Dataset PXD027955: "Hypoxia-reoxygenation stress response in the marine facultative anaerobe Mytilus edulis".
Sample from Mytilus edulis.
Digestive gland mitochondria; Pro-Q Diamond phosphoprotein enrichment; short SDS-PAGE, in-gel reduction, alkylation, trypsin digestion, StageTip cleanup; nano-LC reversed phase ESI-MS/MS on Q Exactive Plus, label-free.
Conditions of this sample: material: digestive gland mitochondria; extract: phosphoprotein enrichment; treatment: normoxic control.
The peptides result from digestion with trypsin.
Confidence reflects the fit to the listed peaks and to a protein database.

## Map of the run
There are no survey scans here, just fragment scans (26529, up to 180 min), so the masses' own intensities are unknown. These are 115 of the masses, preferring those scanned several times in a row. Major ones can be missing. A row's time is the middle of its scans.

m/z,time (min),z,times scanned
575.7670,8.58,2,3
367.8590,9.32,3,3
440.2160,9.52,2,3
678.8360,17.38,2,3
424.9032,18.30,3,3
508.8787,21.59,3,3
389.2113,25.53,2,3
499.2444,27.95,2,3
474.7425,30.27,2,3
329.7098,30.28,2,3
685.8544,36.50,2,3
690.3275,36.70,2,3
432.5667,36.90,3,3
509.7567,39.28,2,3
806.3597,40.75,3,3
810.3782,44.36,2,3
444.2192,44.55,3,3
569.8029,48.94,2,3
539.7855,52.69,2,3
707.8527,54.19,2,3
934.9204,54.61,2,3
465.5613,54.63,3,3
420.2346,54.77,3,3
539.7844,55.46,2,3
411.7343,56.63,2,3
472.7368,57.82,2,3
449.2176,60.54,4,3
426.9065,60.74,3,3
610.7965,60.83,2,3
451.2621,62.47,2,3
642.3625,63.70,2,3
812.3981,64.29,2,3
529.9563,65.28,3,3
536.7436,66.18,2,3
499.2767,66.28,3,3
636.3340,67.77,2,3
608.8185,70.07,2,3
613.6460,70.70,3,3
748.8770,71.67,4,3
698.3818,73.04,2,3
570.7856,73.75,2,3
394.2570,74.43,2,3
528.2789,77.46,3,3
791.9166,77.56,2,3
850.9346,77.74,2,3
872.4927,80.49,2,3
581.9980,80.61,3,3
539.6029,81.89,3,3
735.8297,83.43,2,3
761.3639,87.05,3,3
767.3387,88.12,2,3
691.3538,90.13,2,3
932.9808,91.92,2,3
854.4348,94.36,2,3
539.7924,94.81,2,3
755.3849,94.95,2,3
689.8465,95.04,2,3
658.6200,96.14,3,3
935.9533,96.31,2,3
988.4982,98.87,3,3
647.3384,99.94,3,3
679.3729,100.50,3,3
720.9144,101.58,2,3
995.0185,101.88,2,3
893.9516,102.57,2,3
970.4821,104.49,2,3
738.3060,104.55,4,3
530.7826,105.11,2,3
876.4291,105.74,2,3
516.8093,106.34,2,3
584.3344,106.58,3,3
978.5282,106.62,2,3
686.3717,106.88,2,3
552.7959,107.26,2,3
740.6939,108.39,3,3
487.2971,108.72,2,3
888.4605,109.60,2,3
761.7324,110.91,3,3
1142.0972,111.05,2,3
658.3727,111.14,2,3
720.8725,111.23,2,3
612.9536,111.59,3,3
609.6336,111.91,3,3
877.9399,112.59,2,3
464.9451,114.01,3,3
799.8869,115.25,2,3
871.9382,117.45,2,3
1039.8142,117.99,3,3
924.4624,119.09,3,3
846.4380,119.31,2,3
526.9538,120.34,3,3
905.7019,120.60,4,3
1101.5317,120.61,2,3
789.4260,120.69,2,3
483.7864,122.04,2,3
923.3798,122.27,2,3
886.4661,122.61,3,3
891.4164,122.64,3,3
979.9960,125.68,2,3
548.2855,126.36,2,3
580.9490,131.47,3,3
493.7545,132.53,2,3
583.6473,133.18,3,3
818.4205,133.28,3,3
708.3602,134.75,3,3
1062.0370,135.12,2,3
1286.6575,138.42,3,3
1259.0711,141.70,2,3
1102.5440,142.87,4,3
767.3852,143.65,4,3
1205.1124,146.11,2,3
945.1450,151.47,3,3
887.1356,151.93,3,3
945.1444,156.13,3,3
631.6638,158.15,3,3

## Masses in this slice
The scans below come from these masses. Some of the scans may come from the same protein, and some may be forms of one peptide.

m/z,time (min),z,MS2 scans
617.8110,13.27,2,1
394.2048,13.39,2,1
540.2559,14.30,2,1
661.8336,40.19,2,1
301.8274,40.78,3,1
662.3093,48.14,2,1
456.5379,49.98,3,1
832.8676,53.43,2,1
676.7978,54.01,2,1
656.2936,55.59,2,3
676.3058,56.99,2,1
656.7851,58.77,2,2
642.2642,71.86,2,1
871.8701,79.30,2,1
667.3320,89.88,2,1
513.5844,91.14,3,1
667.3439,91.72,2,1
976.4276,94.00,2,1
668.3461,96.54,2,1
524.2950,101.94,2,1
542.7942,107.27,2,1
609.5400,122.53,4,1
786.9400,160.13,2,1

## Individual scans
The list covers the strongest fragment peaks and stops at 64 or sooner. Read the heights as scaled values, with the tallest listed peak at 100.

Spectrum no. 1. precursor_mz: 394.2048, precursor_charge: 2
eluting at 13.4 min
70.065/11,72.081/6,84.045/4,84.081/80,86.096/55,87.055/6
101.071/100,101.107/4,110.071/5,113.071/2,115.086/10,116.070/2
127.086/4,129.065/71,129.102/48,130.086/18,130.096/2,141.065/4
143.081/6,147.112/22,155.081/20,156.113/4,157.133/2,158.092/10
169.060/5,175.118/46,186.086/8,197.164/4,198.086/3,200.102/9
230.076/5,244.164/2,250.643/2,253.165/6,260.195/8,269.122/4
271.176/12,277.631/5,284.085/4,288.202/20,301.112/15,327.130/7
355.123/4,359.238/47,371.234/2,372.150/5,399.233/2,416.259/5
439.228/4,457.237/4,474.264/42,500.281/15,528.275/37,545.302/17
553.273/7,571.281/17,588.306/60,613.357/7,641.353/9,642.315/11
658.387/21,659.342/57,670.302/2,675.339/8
Assignments: 86.096 -> immonium L/I | 87.055 -> immonium N | 101.071 -> a2 | 115.086 -> internal AA-CO | 129.065 -> b2 | 143.081 -> internal AA | 158.092 -> y1-NH3 | 175.118 -> y1 | 186.086 -> internal AN | 200.102 -> b3 | 230.076 -> internal ND | 271.176 -> y2-NH3 | 288.202 -> y2 | 301.112 -> internal AND | 359.238 -> y3 | 372.150 -> internal AAND | 457.237 -> y4-NH3 | 474.264 -> y4 | 571.281 -> y5-NH3 | 588.306 -> y5 | 642.315 -> y6-NH3 | 659.342 -> y6
Best candidate: GAANDAIR
Confidence: 99%
Also possible: nothing close
Source protein: Receptor expression-enhancing protein (MEDL_48386, A0A8S3TWG9)

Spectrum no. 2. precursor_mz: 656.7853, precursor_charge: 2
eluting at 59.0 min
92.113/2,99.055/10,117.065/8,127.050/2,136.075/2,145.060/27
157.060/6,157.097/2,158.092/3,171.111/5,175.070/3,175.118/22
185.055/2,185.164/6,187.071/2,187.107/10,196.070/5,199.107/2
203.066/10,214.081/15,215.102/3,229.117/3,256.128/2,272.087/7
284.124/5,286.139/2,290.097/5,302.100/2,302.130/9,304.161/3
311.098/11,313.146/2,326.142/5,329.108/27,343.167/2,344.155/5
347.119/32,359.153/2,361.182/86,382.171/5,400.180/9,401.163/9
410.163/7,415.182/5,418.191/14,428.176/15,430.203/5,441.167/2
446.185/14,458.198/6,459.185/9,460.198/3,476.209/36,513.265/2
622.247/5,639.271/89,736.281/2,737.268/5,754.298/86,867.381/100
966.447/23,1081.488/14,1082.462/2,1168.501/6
Assignments: 117.065 -> a2 | 127.050 -> b2-H2O | 136.075 -> immonium Y | 145.060 -> b2 | 157.060 -> internal SS-H2O | 158.092 -> y1-NH3 | 175.070 -> internal SS | 175.118 -> y1 | 185.055 -> internal SD-H2O | 187.071 -> internal GE | 187.107 -> internal DV-CO | 203.066 -> internal SD | 214.081 -> b3-H2O | 215.102 -> internal DV | 229.117 -> internal ID | 272.087 -> internal SSD-H2O | 290.097 -> internal SSD | 302.100 -> internal N(+0.98)GE | 304.161 -> y2 | 329.108 -> b4-H2O | 343.167 -> y3-H2O | 344.155 -> y3-NH3 | 347.119 -> b4 | 361.182 -> y3 | 418.191 -> a5 | 428.176 -> b5-H2O | 446.185 -> b5 | 458.198 -> y4-H2O | 459.185 -> y4-NH3 | 476.209 -> y4 | 622.247 -> y5-NH3 | 639.271 -> y5 | 736.281 -> y6-H2O | 737.268 -> y6-NH3 | 754.298 -> y6 | 867.381 -> y7 | 966.447 -> y8 | 1168.501 -> y10
Best candidate: GSSDVIDYN(+0.98)GER
Confidence: 99%
Also possible: nothing close
Source protein: Protein disulfide-isomerase (MEDL_49254, A0A8S3TYR7)

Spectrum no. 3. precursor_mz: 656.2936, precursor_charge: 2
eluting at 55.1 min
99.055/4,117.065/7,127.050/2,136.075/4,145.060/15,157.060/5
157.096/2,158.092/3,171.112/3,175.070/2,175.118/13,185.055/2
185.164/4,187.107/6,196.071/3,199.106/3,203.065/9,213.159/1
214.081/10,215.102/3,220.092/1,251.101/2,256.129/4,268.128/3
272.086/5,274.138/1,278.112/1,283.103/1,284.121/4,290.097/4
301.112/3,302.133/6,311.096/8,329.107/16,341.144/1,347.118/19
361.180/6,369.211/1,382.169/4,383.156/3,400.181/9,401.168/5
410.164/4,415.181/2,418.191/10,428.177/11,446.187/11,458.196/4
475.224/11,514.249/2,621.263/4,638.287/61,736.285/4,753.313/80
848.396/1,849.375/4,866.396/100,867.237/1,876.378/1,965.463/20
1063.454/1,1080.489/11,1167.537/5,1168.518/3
Compared with scan 2, this peptide measures about 0.98 Da lighter. The peaks in common include that scan's b2, b4, b5, y1 and y3. Moved by the same mass: that scan's y4 to 475.224, y5 to 638.287, y6 to 753.313, y7 to 866.396, y8 to 965.463.
Assignments: 117.065 -> a2 | 127.050 -> b2-H2O | 136.075 -> immonium Y | 145.060 -> b2 | 157.060 -> internal SS-H2O | 158.092 -> y1-NH3 | 175.070 -> internal SS | 175.118 -> y1 | 185.055 -> internal SD-H2O | 185.164 -> internal VI-CO | 187.107 -> internal DV-CO | 203.065 -> internal SD | 213.159 -> internal VI | 214.081 -> b3-H2O | 215.102 -> internal DV | 272.086 -> internal SSD-H2O | 278.112 -> internal YN | 283.103 -> internal NGE-H2O | 284.121 -> internal SDV-H2O | 290.097 -> internal SSD | 301.112 -> internal NGE | 302.133 -> internal SDV | 329.107 -> b4-H2O | 347.118 -> b4 | 361.180 -> y3 | 418.191 -> a5 | 428.177 -> b5-H2O | 446.187 -> b5 | 458.196 -> y4-NH3 | 475.224 -> y4 | 621.263 -> y5-NH3 | 638.287 -> y5 | 736.285 -> y6-NH3 | 753.313 -> y6 | 849.375 -> y7-NH3 | 866.396 -> y7 | 965.463 -> y8 | 1080.489 -> y9
Best candidate: GSSDVIDYNGER
Confidence: 99%
Also possible: nothing close
Source protein: Protein disulfide-isomerase (MEDL_49254, A0A8S3TYR7)

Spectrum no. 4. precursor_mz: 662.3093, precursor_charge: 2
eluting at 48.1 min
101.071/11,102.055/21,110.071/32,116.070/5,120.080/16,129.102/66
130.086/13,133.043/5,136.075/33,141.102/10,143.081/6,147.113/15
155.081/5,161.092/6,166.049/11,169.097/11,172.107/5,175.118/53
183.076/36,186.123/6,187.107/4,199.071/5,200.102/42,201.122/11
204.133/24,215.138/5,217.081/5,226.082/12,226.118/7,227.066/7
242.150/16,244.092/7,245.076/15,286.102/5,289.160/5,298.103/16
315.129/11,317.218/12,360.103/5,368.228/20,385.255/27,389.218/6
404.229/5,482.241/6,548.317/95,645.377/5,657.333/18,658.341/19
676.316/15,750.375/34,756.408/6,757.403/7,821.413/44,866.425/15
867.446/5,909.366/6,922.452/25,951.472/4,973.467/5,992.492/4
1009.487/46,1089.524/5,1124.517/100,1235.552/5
Assignments: 101.071 -> immonium Q | 136.075 -> immonium Y | 172.107 -> a2 | 175.118 -> y1 | 183.076 -> b2-NH3 | 200.102 -> b2 | 244.092 -> internal QD | 298.103 -> b3-NH3 | 315.129 -> b3 | 368.228 -> y3-NH3 | 385.255 -> y3 | 548.317 -> y4 | 750.375 -> y6 | 821.413 -> y7 | 922.452 -> y8 | 1009.487 -> y9 | 1124.517 -> y10 | 1235.552 -> y11-NH3
Best candidate: AQDSTASDYPLR
Confidence: 99%
Also possible: nothing close
Source protein: Protein PRRC1-A,Protein PRRC1,Protein PRRC1-B (MEDL_23153, A0A8S3RLD5)

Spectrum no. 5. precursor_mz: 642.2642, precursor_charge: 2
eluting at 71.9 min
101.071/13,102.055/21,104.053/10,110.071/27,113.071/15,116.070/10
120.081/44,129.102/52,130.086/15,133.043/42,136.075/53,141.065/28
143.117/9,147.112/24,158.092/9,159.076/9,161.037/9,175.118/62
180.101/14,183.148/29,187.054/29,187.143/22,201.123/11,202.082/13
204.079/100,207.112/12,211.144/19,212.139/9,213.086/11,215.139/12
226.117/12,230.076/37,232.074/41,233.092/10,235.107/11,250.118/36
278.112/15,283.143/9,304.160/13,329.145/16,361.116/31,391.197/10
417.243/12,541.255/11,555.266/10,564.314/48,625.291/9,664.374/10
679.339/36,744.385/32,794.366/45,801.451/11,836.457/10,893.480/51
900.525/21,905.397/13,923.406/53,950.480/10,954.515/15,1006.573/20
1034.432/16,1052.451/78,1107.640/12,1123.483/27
Assignments: 102.055 -> immonium E | 120.081 -> immonium F | 133.043 -> a1 | 158.092 -> y1-NH3 | 175.118 -> y1 | 204.079 -> a2 | 232.074 -> b2 | 304.160 -> y2 | 361.116 -> b3 | 417.243 -> y3 | 564.314 -> y4 | 679.339 -> y5 | 794.366 -> y6 | 905.397 -> y7-H2O | 923.406 -> y7 | 1034.432 -> y8-H2O | 1052.451 -> y8 | 1123.483 -> y9
Best candidate: C(+57.02)AEEDDFLER
Confidence: 99%
Also possible: nothing close
Source protein: Annexin (MEDL_9613, A0A8S3QEI1)

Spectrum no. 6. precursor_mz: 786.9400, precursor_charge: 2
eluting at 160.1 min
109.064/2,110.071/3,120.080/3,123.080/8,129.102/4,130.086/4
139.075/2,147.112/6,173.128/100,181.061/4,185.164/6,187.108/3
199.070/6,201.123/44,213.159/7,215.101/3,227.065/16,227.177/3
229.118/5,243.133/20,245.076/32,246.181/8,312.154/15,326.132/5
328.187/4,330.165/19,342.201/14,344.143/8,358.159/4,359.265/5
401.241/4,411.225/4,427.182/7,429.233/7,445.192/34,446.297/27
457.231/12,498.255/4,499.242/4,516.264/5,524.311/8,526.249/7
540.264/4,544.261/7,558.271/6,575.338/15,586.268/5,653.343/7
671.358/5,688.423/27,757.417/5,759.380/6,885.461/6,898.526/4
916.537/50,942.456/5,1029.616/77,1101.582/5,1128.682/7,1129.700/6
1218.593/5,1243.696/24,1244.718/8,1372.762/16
Assignments: 129.102 -> y1-H2O | 130.086 -> y1-NH3 | 147.112 -> y1 | 173.128 -> a2 | 185.164 -> internal VL-CO | 187.108 -> internal DV-CO | 201.123 -> b2 | 213.159 -> internal VL | 215.101 -> internal DV | 227.065 -> internal ED-H2O | 229.118 -> internal EV | 243.133 -> internal LE | 245.076 -> internal ED | 246.181 -> y2 | 312.154 -> b3-H2O | 326.132 -> internal EDV-H2O | 328.187 -> internal DVL | 330.165 -> b3 | 342.201 -> internal VLE | 344.143 -> internal EDV | 358.159 -> internal LED | 359.265 -> y3 | 427.182 -> b4-H2O | 429.233 -> internal VIES | 445.192 -> b4 | 446.297 -> y4 | 457.231 -> internal LEDV | 516.264 -> a5 | 526.249 -> b5-H2O | 544.261 -> b5 | 575.338 -> y5 | 688.423 -> y6 | 885.461 -> b8 | 898.526 -> y8-H2O | 916.537 -> y8 | 1029.616 -> y9 | 1128.682 -> y10 | 1372.762 -> y12
Best candidate: SLEDVLEVIESLVK
Confidence: 99%
Also possible: nothing close
Source protein: asparagine--tRNA ligase (MEDL_65889, A0A8S3VAZ9)

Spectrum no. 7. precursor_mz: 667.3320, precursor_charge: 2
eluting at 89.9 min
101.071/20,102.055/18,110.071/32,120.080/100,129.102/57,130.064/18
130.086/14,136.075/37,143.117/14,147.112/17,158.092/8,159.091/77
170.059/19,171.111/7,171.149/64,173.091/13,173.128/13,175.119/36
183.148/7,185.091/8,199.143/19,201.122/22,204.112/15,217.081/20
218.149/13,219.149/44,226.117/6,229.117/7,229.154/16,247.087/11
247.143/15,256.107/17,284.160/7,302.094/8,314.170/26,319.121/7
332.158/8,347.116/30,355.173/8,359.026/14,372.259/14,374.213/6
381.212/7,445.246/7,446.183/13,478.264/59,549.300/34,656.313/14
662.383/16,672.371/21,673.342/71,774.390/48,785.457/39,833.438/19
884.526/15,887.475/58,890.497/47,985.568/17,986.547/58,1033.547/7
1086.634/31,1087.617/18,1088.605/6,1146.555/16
Assignments: 101.071 -> immonium Q | 158.092 -> y1-NH3 | 159.091 -> immonium W | 175.119 -> y1 | 319.121 -> a2 | 347.116 -> b2 | 446.183 -> b3 | 656.313 -> y5-NH3 | 673.342 -> y5 | 774.390 -> y6 | 887.475 -> y7 | 986.547 -> y8
Best candidate: WC(+57.02)VLTPQC(+57.02)LR picked at isotope +1
Confidence: 99%
Also possible: nothing close
Source protein: SWAP70 (MEDL_50662, A0A8S3U3N0)

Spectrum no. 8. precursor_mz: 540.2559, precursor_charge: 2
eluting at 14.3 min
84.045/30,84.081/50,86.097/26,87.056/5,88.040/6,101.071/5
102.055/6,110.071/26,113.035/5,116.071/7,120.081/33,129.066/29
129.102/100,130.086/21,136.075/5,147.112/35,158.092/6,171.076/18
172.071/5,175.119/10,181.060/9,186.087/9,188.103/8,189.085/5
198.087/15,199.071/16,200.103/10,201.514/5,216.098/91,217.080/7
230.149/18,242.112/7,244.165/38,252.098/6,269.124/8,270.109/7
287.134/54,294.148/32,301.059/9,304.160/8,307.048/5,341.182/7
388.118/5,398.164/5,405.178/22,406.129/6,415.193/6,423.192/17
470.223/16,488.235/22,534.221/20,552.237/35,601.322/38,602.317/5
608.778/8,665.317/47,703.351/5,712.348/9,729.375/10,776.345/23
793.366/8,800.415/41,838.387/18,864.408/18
Assignments: 84.045 -> immonium E-H2O | 84.081 -> immonium K-NH3 | 86.097 -> immonium L/I | 87.056 -> immonium N | 101.071 -> immonium Q | 102.055 -> immonium E | 129.102 -> y1-H2O | 130.086 -> y1-NH3 | 147.112 -> y1 | 158.092 -> internal NA-CO | 186.087 -> internal NA | 188.103 -> a2 | 198.087 -> b2-H2O | 199.071 -> b2-NH3 | 200.103 -> internal AQ | 216.098 -> b2 | 230.149 -> y2-CH4SO | 269.124 -> b3-H2O | 270.109 -> b3-NH3 | 287.134 -> b3 | 294.148 -> y2 | 388.118 -> internal EEM(+15.99)-H2O | 398.164 -> b4-NH3 | 405.178 -> y3-H2O | 406.129 -> internal EEM(+15.99) | 415.193 -> b4 | 423.192 -> y3 | 488.235 -> y4-CH4SO | 534.221 -> y4-H2O | 552.237 -> y4 | 601.322 -> y5-CH4SO | 665.317 -> y5 | 729.375 -> y6-CH4SO | 776.345 -> y6-NH3 | 793.366 -> y6 | 800.415 -> y7-CH4SO | 864.408 -> y7
Best candidate: TNAQIEEM(+15.99)K
Confidence: 99%
Also possible: nothing close
Source protein: Annexin (MEDL_9613, A0A8S3QEI1)

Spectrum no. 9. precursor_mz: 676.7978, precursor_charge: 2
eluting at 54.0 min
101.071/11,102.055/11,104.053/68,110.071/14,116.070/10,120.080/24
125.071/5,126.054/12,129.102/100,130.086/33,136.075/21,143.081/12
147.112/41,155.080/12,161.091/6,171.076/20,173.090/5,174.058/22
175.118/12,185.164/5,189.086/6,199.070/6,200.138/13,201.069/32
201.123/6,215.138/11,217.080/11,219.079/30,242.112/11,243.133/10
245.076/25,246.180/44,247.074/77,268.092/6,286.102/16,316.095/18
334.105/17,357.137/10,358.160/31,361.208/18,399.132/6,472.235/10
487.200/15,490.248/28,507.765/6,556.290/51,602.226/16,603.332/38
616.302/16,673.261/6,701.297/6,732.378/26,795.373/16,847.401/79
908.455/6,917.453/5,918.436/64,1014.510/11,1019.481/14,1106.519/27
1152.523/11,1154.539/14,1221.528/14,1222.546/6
Assignments: 102.055 -> immonium E | 104.053 -> immonium M | 129.102 -> y1-H2O | 130.086 -> y1-NH3 | 147.112 -> y1 | 155.080 -> internal TA-H2O | 161.091 -> internal ST-CO | 171.076 -> internal ST-H2O | 173.090 -> internal TA | 189.086 -> internal ST | 215.138 -> internal EI-CO | 217.080 -> internal N(+0.98)E-CO | 219.079 -> a2 | 243.133 -> internal EI | 245.076 -> internal N(+0.98)E | 246.180 -> y2 | 247.074 -> b2 | 316.095 -> b3-H2O | 334.105 -> b3 | 358.160 -> internal N(+0.98)EI | 361.208 -> y3 | 472.235 -> y4-H2O | 487.200 -> internal N(+0.98)EIE | 490.248 -> y4 | 603.332 -> y5 | 732.378 -> y6 | 847.401 -> y7 | 918.436 -> y8 | 1019.481 -> y9 | 1106.519 -> y10
Best candidate: MDSTAN(+0.98)EIEDVK
Confidence: 99%
Also possible: nothing close
Source protein: Protein disulfide-isomerase (MEDL_49254, A0A8S3TYR7)

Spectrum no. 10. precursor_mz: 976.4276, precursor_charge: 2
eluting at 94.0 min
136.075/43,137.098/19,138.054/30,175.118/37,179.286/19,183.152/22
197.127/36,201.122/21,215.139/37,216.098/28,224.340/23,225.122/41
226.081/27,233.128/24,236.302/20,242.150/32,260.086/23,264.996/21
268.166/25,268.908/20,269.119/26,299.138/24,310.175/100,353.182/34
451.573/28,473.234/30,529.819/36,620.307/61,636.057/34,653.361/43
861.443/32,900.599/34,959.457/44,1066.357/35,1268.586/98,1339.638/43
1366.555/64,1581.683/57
Assignments: 136.075 -> immonium Y | 215.139 -> a2 | 225.122 -> b2-H2O | 310.175 -> y2 | 353.182 -> b3-H2O | 473.234 -> y3 | 620.307 -> y4 | 861.443 -> y6 | 959.457 -> y7-NH3 | 1366.555 -> y10 | 1581.683 -> y12
Best candidate: ELQNTC(+57.02)DDDLQFYYK
Confidence: 90%
Also possible: nothing close
Source protein: asparagine--tRNA ligase (MEDL_65889, A0A8S3VAZ9)

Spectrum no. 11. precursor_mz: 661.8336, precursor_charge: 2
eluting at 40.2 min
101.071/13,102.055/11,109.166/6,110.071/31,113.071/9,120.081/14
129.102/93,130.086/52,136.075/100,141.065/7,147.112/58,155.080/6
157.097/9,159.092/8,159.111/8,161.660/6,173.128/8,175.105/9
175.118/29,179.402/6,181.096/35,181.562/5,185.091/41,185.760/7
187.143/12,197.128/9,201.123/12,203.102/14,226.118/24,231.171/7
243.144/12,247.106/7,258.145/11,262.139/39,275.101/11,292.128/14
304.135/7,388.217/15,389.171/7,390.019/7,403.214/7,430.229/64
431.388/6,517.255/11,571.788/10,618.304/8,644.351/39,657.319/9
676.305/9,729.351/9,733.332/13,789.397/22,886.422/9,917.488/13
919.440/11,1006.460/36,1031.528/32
Assignments: 101.071 -> immonium Q | 129.102 -> y1-H2O | 130.086 -> y1-NH3 | 136.075 -> immonium Y | 147.112 -> y1 | 262.139 -> y2 | 275.101 -> b2-NH3 | 292.128 -> b2 | 571.788 -> y10-NH3++ | 676.305 -> y6 | 789.397 -> y7 | 917.488 -> y8 | 1031.528 -> y9
Best candidate: YQNKIDDAIDK
Confidence: 99%
Also possible: nothing close
Source protein: Receptor expression-enhancing protein (MEDL_48386, A0A8S3TWG9)
Probable co-eluting peptide: TTLSSVDTSPGEK, 2+, precursor 661.33. Ions: 203.102 -> b2 | 403.214 -> b4 | 430.229 -> y4 | 517.255 -> y5 | 618.304 -> y6 | 733.332 -> y7 | 1006.460 -> y10

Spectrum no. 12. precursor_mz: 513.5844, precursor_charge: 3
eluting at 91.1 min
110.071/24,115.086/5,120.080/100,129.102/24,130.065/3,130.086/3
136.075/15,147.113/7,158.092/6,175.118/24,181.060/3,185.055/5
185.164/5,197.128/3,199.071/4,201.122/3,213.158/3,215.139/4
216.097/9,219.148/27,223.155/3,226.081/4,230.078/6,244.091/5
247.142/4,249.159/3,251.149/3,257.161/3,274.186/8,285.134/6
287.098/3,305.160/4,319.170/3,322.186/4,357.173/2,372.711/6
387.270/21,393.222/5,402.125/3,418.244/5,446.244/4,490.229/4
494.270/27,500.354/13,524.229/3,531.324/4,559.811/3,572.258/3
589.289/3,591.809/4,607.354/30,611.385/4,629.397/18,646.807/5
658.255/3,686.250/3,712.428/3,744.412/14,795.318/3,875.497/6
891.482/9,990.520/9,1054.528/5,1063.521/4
Assignments: 110.071 -> immonium H | 120.080 -> immonium F | 158.092 -> y1-NH3 | 175.118 -> y1 | 197.128 -> internal IT-H2O | 215.139 -> internal IT | 219.148 -> a2 | 223.155 -> internal HI-CO | 230.078 -> internal DN | 247.142 -> b2 | 251.149 -> internal HI | 285.134 -> internal FH | 287.098 -> internal DNG | 305.160 -> y2-NH3 | 322.186 -> y2 | 372.711 -> y6++ | 393.222 -> y3 | 402.125 -> internal DNGD | 446.244 -> y7++ | 494.270 -> y4 | 589.289 -> y10++ | 607.354 -> y5 | 646.807 -> y11++ | 744.412 -> y6 | 891.482 -> y7 | 1063.521 -> y9
Best candidate: FVDNGDFHITAFR
Confidence: 99%
Also possible: nothing close
Source protein: SWAP70 (MEDL_50662, A0A8S3U3N0)

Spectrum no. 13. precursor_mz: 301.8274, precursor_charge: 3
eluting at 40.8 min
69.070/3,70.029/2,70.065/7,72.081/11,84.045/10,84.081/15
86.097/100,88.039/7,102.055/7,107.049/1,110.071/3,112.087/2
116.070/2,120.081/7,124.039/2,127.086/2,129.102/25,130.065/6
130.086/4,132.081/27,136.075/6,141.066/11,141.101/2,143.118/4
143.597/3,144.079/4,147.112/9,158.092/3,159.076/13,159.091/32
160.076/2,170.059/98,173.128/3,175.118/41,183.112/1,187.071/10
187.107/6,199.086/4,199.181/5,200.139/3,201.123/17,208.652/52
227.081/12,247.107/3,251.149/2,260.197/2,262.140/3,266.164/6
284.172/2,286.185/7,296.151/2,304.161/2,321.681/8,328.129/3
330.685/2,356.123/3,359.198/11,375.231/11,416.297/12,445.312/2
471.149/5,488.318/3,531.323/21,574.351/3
Assignments: 84.045 -> immonium E-H2O | 84.081 -> immonium K-NH3 | 86.097 -> immonium L/I | 88.039 -> immonium D | 102.055 -> immonium E | 112.087 -> immonium R-NH3 | 143.597 -> y2-NH3++ | 158.092 -> y1-NH3 | 159.076 -> internal GE-CO | 159.091 -> immonium W | 175.118 -> y1 | 187.071 -> internal GE | 200.139 -> y3-NH3++ | 208.652 -> y3++ | 266.164 -> y4++ | 286.185 -> y2-NH3 | 296.151 -> parent-NH3+++ | 321.681 -> y5-H2O++ | 330.685 -> y5++ | 359.198 -> y6++ | 416.297 -> y3 | 531.323 -> y4
Best candidate: WGEDLKR
Confidence: 98%
Also possible: nothing close
Source protein: asparagine--tRNA ligase (MEDL_65889, A0A8S3VAZ9)

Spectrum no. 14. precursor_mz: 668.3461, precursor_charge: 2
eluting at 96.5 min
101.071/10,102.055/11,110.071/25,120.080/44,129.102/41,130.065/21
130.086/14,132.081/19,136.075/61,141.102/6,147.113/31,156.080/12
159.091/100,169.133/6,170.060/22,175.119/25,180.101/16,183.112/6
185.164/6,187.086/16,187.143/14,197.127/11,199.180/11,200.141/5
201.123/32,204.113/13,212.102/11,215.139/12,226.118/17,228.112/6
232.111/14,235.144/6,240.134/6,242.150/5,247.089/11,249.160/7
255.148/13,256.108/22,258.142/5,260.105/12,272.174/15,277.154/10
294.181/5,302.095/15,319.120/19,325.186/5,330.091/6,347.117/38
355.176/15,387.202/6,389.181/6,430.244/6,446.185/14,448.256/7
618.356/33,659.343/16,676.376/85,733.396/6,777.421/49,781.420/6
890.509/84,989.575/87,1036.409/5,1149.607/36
Assignments: 101.071 -> immonium Q | 136.075 -> immonium Y | 159.091 -> immonium W | 175.119 -> y1 | 187.143 -> internal LT-CO | 197.127 -> internal LT-H2O | 215.139 -> internal LT | 226.118 -> internal PQ | 232.111 -> internal C(+57.02)V-CO | 249.160 -> internal YL-CO | 260.105 -> internal C(+57.02)V | 277.154 -> internal YL | 319.120 -> a2 | 347.117 -> b2 | 389.181 -> internal PQY | 446.185 -> b3 | 659.343 -> parent-H2O++ | 676.376 -> y5 | 777.421 -> y6 | 890.509 -> y7 | 989.575 -> y8 | 1149.607 -> y9
Best candidate: WC(+57.02)VLTPQYLR
Confidence: 99%
Also possible: nothing close
Source protein: SWAP70 (MEDL_50662, A0A8S3U3N0)

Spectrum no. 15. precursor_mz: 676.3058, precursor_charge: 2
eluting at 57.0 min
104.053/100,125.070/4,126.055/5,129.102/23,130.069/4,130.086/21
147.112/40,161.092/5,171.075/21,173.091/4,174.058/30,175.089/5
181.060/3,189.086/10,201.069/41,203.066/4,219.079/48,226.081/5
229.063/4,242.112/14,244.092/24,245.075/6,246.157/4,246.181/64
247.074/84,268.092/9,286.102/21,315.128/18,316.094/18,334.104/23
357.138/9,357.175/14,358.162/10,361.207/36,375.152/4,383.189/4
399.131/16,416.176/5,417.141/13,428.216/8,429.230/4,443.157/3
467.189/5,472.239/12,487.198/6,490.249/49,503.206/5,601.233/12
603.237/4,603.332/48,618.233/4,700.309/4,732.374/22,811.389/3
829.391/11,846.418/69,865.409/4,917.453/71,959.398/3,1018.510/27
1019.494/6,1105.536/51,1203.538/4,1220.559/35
Compared with scan 9, this peptide measures about 0.98 Da lighter. The peaks in common include scan 9's b2, b3, y1, y2, y3, y4, y5 and y6. Shifted by that mass: scan 9's y7 to 846.418, y8 to 917.453, y9 to 1018.510, y10 to 1105.536.
Assignments: 104.053 -> immonium M | 129.102 -> y1-H2O | 130.086 -> y1-NH3 | 147.112 -> y1 | 161.092 -> internal ST-CO | 171.075 -> internal ST-H2O | 173.091 -> internal TA | 189.086 -> internal ST | 203.066 -> internal DS | 219.079 -> a2 | 226.081 -> internal NE-H2O | 229.063 -> b2-H2O | 244.092 -> internal NE | 245.075 -> internal ED | 246.181 -> y2 | 247.074 -> b2 | 315.128 -> internal ANE | 316.094 -> b3-H2O | 334.104 -> b3 | 357.175 -> internal NEI | 358.162 -> internal IED | 361.207 -> y3 | 375.152 -> internal DSTA | 416.176 -> internal TANE | 417.141 -> b4-H2O | 472.239 -> y4-H2O | 490.249 -> y4 | 603.332 -> y5 | 732.374 -> y6 | 829.391 -> y7-NH3 | 846.418 -> y7 | 917.453 -> y8 | 1018.510 -> y9 | 1105.536 -> y10 | 1203.538 -> y11-NH3 | 1220.559 -> y11
Best candidate: MDSTANEIEDVK
Confidence: 99%
Also possible: nothing close
Source protein: Protein disulfide-isomerase (MEDL_49254, A0A8S3TYR7)

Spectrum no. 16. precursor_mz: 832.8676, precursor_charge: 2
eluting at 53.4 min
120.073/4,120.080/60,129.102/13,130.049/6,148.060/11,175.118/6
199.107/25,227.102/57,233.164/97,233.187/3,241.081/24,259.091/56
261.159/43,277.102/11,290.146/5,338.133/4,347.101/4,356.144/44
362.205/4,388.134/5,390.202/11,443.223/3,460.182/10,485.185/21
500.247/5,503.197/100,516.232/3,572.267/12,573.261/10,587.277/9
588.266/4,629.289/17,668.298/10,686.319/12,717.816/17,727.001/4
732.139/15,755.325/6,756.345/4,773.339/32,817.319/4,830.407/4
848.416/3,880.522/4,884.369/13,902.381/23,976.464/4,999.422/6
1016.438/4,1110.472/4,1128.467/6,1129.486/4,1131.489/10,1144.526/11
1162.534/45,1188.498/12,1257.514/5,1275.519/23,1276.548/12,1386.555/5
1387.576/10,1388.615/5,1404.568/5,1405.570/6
Assignments: 120.080 -> immonium F | 130.049 -> y1-H2O | 148.060 -> y1 | 199.107 -> internal EP-CO | 227.102 -> internal EP | 233.164 -> a2 | 259.091 -> y2-H2O | 261.159 -> b2 | 277.102 -> y2 | 338.133 -> internal EPE-H2O | 356.144 -> internal EPE | 362.205 -> a3 | 388.134 -> y3-H2O | 390.202 -> b3 | 485.185 -> y4-H2O | 503.197 -> y4 | 573.261 -> b6-H2O | 817.319 -> y8 | 830.407 -> b8-H2O | 848.416 -> b8 | 976.464 -> b10 | 1131.489 -> y11 | 1144.526 -> b12-H2O | 1162.534 -> b12 | 1188.498 -> y12 | 1257.514 -> y13-H2O | 1275.519 -> y13 | 1386.555 -> y14-H2O | 1388.615 -> b14 | 1404.568 -> y14 | 1405.570 -> y14 iso1
Best candidate: FLESGGKEGAGEPEEE
Confidence: 99%
Also possible: nothing close
Source protein: Protein disulfide-isomerase (MEDL_49254, A0A8S3TYR7)

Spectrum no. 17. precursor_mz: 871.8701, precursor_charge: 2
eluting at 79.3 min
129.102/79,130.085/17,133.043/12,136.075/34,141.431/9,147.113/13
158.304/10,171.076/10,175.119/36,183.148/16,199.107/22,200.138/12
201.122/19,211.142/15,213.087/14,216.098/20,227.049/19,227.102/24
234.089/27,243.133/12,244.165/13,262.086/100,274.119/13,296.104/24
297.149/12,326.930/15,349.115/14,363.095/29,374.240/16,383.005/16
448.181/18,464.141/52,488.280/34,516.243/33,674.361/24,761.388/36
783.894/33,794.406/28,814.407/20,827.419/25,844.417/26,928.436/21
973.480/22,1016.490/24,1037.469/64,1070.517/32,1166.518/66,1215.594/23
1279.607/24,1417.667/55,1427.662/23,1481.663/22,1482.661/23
Assignments: 129.102 -> y1-H2O | 130.085 -> y1-NH3 | 133.043 -> immonium C(cam) | 147.113 -> y1 | 234.089 -> a2 | 262.086 -> b2 | 349.115 -> b3 | 363.095 -> internal C(+57.02)SD | 374.240 -> y3 | 464.141 -> b4 | 488.280 -> y4 | 674.361 -> y5 | 761.388 -> y6 | 1037.469 -> y8 | 1166.518 -> y9 | 1215.594 -> y10-CH4SO | 1279.607 -> y10 | 1481.663 -> y12 | 1482.661 -> y12 iso1
Best candidate: TC(+57.02)SDLEEM(+15.99)SWNNLK
Confidence: 99%
Also possible: nothing close
Source protein: SWAP70 (MEDL_50662, A0A8S3U3N0)

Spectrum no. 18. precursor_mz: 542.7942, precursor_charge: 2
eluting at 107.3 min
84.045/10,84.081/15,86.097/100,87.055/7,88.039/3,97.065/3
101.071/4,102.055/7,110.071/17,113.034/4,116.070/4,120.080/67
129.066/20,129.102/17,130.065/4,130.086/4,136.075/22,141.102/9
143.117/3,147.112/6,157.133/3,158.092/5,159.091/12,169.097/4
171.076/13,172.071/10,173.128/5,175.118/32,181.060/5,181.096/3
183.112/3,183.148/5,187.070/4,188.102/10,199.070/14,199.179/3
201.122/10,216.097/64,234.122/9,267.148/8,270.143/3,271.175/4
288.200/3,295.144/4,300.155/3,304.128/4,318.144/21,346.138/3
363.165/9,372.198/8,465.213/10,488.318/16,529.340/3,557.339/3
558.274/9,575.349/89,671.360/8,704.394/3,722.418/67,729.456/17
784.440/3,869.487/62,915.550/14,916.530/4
Assignments: 86.097 -> immonium L/I | 87.055 -> immonium N | 120.080 -> immonium F | 158.092 -> y1-NH3 | 173.128 -> internal SL-CO | 175.118 -> y1 | 183.112 -> internal SL-H2O | 188.102 -> a2 | 199.070 -> b2-NH3 | 201.122 -> internal SL | 216.097 -> b2 | 267.148 -> internal FF-CO | 271.175 -> y2-NH3 | 288.200 -> y2 | 295.144 -> internal FF | 346.138 -> b3-NH3 | 363.165 -> b3 | 488.318 -> y4 | 557.339 -> y5-H2O | 575.349 -> y5 | 722.418 -> y6 | 869.487 -> y7
Best candidate: TNFFSSLLR
Confidence: 99%
Also possible: nothing close
Source protein: asparagine--tRNA ligase (MEDL_65889, A0A8S3VAZ9)

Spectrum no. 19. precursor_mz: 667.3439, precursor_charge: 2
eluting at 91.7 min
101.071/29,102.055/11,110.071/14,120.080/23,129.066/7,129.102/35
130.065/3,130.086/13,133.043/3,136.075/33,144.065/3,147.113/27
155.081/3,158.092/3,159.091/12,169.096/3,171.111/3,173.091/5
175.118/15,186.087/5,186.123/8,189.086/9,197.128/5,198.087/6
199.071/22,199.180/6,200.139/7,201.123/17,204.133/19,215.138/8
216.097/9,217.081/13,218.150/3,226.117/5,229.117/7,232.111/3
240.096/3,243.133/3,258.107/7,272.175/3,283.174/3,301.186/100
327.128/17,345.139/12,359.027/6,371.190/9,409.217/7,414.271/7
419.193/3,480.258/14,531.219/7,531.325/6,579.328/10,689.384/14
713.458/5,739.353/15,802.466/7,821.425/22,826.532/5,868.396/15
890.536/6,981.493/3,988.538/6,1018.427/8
Assignments: 101.071 -> immonium Q | 129.102 -> y1-H2O | 130.086 -> y1-NH3 | 147.113 -> y1 | 159.091 -> immonium W | 186.123 -> y2-H2O | 189.086 -> a2 | 199.071 -> b2-H2O | 204.133 -> y2 | 217.081 -> b2 | 283.174 -> y3-H2O | 301.186 -> y3 | 327.128 -> b3-H2O | 345.139 -> b3 | 414.271 -> y4 | 531.219 -> b4 | 689.384 -> y7 | 802.466 -> y8 | 988.538 -> y9
Best candidate: DTQWLSSTIPGK picked at isotope +1
Confidence: 99%
Also possible: nothing close
Source protein: SWAP70 (MEDL_50662, A0A8S3U3N0)

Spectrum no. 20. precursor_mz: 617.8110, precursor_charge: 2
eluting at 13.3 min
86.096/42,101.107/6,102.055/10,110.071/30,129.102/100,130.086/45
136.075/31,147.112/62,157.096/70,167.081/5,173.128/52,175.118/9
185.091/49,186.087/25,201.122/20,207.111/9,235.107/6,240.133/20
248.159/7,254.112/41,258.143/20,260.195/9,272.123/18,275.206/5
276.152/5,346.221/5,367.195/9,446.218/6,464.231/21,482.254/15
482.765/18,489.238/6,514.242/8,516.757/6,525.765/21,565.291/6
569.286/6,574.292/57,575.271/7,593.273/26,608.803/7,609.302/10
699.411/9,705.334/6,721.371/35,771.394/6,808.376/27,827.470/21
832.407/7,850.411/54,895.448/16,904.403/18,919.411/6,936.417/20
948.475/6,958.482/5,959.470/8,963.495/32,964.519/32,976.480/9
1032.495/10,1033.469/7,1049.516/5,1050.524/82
Assignments: 86.096 -> immonium L/I | 101.107 -> immonium K | 102.055 -> immonium E | 129.102 -> y1-H2O | 130.086 -> y1-NH3 | 147.112 -> y1 | 157.096 -> a2 | 167.081 -> b2-H2O | 173.128 -> internal SL-CO | 185.091 -> b2 | 201.122 -> internal SL | 254.112 -> b3-H2O | 258.143 -> y2-H2O | 272.123 -> b3 | 276.152 -> y2 | 367.195 -> b4-H2O | 446.218 -> y4-H2O | 464.231 -> y4 | 482.254 -> y8++ | 514.242 -> b5 | 516.757 -> y9-H2O++ | 525.765 -> y9++ | 565.291 -> y10-H2O++ | 574.292 -> y10++ | 575.271 -> y5-H2O | 593.273 -> y5 | 608.803 -> parent-H2O++ | 609.302 -> parent-NH3++ | 721.371 -> y6 | 771.394 -> b7 | 832.407 -> y7-H2O | 850.411 -> y7 | 959.470 -> b9 | 963.495 -> y8 | 1050.524 -> y9
Best candidate: SPSLEKESTEK
Confidence: 99%
Also possible: nothing close
Source protein: SWAP70 (MEDL_50662, A0A8S3U3N0)

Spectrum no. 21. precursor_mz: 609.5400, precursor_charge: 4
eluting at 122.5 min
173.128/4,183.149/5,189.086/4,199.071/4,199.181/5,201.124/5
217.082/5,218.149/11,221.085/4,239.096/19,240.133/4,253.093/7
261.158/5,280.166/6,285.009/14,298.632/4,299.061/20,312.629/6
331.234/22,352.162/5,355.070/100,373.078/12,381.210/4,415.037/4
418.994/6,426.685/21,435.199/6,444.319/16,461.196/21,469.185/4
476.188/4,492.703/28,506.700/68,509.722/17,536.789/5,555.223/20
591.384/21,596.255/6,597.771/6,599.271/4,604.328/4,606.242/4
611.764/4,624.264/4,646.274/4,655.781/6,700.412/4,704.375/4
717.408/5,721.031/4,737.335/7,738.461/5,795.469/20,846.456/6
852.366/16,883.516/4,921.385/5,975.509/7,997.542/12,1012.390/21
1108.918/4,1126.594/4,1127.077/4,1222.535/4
Assignments: 189.086 -> internal SE-CO | 199.071 -> internal SE-H2O | 201.124 -> y2-NH3 | 217.082 -> internal SE | 218.149 -> y2 | 253.093 -> b2 | 261.158 -> internal FI | 312.629 -> b5++ | 331.234 -> y3 | 352.162 -> internal GFF | 426.685 -> b7++ | 444.319 -> y4 | 469.185 -> b4-H2O | 506.700 -> b8++ | 555.223 -> b9++ | 591.384 -> y5 | 596.255 -> a5 | 606.242 -> b5-H2O | 611.764 -> b10++ | 624.264 -> b5 | 646.274 -> b11-H2O++ | 737.335 -> b6 | 738.461 -> y6 | 795.469 -> y7 | 852.366 -> b7 | 997.542 -> y9 | 1012.390 -> b8 | 1126.594 -> y10 | 1222.535 -> b10
Best candidate: HDFSHLDC(+57.02)PLSEDSGFFILAK
Confidence: 99%
Also possible: nothing close
Source protein: SWAP70 (MEDL_50662, A0A8S3U3N0)

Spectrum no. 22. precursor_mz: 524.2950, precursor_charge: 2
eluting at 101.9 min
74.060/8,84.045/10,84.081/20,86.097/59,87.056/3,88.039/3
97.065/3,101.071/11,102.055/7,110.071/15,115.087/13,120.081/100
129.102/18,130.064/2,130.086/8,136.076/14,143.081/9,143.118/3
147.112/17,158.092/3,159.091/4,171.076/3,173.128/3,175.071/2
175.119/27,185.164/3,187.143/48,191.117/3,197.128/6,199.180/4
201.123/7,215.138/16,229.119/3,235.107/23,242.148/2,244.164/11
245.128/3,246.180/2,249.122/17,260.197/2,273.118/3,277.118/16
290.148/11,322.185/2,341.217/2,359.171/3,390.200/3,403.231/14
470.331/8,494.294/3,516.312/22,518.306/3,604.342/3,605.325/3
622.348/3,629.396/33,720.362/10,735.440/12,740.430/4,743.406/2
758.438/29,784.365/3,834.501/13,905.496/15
Assignments: 84.045 -> immonium E-H2O | 86.097 -> immonium L/I | 88.039 -> immonium D | 102.055 -> immonium E | 115.087 -> a2 | 120.081 -> immonium F | 143.081 -> b2 | 158.092 -> y1-NH3 | 175.119 -> y1 | 201.123 -> internal ID-CO | 229.119 -> internal ID | 249.122 -> internal FE-CO | 273.118 -> y2-NH3 | 277.118 -> internal FE | 290.148 -> b3 | 390.200 -> internal FEL | 403.231 -> y3 | 516.312 -> y4 | 629.396 -> y5 | 740.430 -> b7-H2O | 758.438 -> b7 | 905.496 -> y7
Best candidate: AAFELLIDR
Confidence: 99%
Also possible: nothing close
Source protein: Haloacid dehalogenase-like hydrolase domain-containing 5 (MEDL_32960, A0A8S3SHH3)

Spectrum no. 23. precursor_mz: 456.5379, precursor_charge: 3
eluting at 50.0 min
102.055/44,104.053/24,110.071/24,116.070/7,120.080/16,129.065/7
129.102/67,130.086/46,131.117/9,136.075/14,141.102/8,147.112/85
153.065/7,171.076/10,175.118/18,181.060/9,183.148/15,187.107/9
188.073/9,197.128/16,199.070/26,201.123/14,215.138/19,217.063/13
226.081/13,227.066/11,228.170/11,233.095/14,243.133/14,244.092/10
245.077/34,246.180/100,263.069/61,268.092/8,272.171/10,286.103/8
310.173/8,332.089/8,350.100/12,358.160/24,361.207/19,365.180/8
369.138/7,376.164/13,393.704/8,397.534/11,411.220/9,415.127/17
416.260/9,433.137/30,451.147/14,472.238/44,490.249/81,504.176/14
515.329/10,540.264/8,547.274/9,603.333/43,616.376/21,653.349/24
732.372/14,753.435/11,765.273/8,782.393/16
Against scan 15, the neutral mass is about 15.99 Da heavier. The peaks in common include scan 15's y1, y2, y3, y4, y5 and y6. Moved by the same mass: that scan's b2 to 263.069, b3 to 350.100.
Assignments: 102.055 -> immonium E | 104.053 -> immonium M | 129.102 -> y1-H2O | 130.086 -> y1-NH3 | 147.112 -> y1 | 199.070 -> b2-CH4SO | 215.138 -> internal EI-CO | 226.081 -> internal NE-H2O | 227.066 -> internal ED-H2O | 228.170 -> y2-H2O | 243.133 -> internal EI | 244.092 -> internal NE | 245.077 -> internal ED | 246.180 -> y2 | 263.069 -> b2 | 286.103 -> b3-CH4SO | 332.089 -> b3-H2O | 350.100 -> b3 | 358.160 -> internal IED | 361.207 -> y3 | 433.137 -> b4-H2O | 451.147 -> b4 | 472.238 -> y4-H2O | 490.249 -> y4 | 504.176 -> b5-H2O | 603.333 -> y5 | 732.372 -> y6 | 765.273 -> b7
Best candidate: M(+15.99)DSTANEIEDVK
Confidence: 99%
Also possible: nothing close
Source protein: Protein disulfide-isomerase (MEDL_49254, A0A8S3TYR7)

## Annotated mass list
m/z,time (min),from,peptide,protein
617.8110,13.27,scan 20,SPSLEKESTEK,SWAP70 (A0A8S3U3N0)
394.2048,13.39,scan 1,GAANDAIR,Receptor expression-enhancing protein (A0A8S3TWG9)
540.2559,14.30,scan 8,TNAQIEEM(+15.99)K,Annexin (A0A8S3QEI1)
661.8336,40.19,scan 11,YQNKIDDAIDK,Receptor expression-enhancing protein (A0A8S3TWG9)
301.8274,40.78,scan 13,WGEDLKR,asparagine--tRNA ligase (A0A8S3VAZ9)
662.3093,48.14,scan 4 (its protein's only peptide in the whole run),AQDSTASDYPLR,"Protein PRRC1-A,Protein PRRC1,Protein PRRC1-B (A0A8S3RLD5) (rests on one peptide)"
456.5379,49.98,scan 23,M(+15.99)DSTANEIEDVK,Protein disulfide-isomerase (A0A8S3TYR7)
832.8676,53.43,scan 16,FLESGGKEGAGEPEEE,Protein disulfide-isomerase (A0A8S3TYR7)
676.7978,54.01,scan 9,MDSTAN(+0.98)EIEDVK,Protein disulfide-isomerase (A0A8S3TYR7)
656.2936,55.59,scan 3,GSSDVIDYNGER,Protein disulfide-isomerase (A0A8S3TYR7)
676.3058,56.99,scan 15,MDSTANEIEDVK,Protein disulfide-isomerase (A0A8S3TYR7)
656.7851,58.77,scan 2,GSSDVIDYN(+0.98)GER,Protein disulfide-isomerase (A0A8S3TYR7)
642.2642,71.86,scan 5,C(+57.02)AEEDDFLER,Annexin (A0A8S3QEI1)
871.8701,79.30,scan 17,TC(+57.02)SDLEEM(+15.99)SWNNLK,SWAP70 (A0A8S3U3N0)
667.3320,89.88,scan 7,WC(+57.02)VLTPQC(+57.02)LR picked at isotope +1,SWAP70 (A0A8S3U3N0)
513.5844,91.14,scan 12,FVDNGDFHITAFR,SWAP70 (A0A8S3U3N0)
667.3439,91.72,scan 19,DTQWLSSTIPGK picked at isotope +1,SWAP70 (A0A8S3U3N0)
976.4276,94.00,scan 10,ELQNTC(+57.02)DDDLQFYYK,asparagine--tRNA ligase (A0A8S3VAZ9)
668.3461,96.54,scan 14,WC(+57.02)VLTPQYLR,SWAP70 (A0A8S3U3N0)
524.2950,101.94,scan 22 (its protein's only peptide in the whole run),AAFELLIDR,Haloacid dehalogenase-like hydrolase domain-containing 5 (A0A8S3SHH3) (rests on one peptide)
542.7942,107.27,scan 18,TNFFSSLLR,asparagine--tRNA ligase (A0A8S3VAZ9)
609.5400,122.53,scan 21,HDFSHLDC(+57.02)PLSEDSGFFILAK,SWAP70 (A0A8S3U3N0)
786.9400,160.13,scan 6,SLEDVLEVIESLVK,asparagine--tRNA ligase (A0A8S3VAZ9)

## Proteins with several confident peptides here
- Scans 1 and 11: 2 peptides of Receptor expression-enhancing protein (MEDL_48386, A0A8S3TWG9). These scans cover residues 155-165 and 183-190 of its 200 residues.
- Scans 2, 3, 9, 15, 16 and 23: 3 peptides of Protein disulfide-isomerase (MEDL_49254, A0A8S3TYR7). These scans cover residues 421-432, 445-456 and 464-479 of its 497 residues.
- Scans 5 and 8: 2 peptides of Annexin (MEDL_9613, A0A8S3QEI1). These scans cover residues 135-144 and 302-310 of its 515 residues.
- Scans 6, 10, 13 and 18: 4 peptides of asparagine--tRNA ligase (MEDL_65889, A0A8S3VAZ9). These scans cover residues 148-156, 278-291, 296-310 and 354-360 of its 403 residues.
- Scans 7, 12, 14, 17, 19, 20 and 21: 7 peptides of SWAP70 (MEDL_50662, A0A8S3U3N0). These scans cover residues 105-118, 242-251, 634-645, 718-751, 1012-1021 and 1166-1176 of its 1497 residues.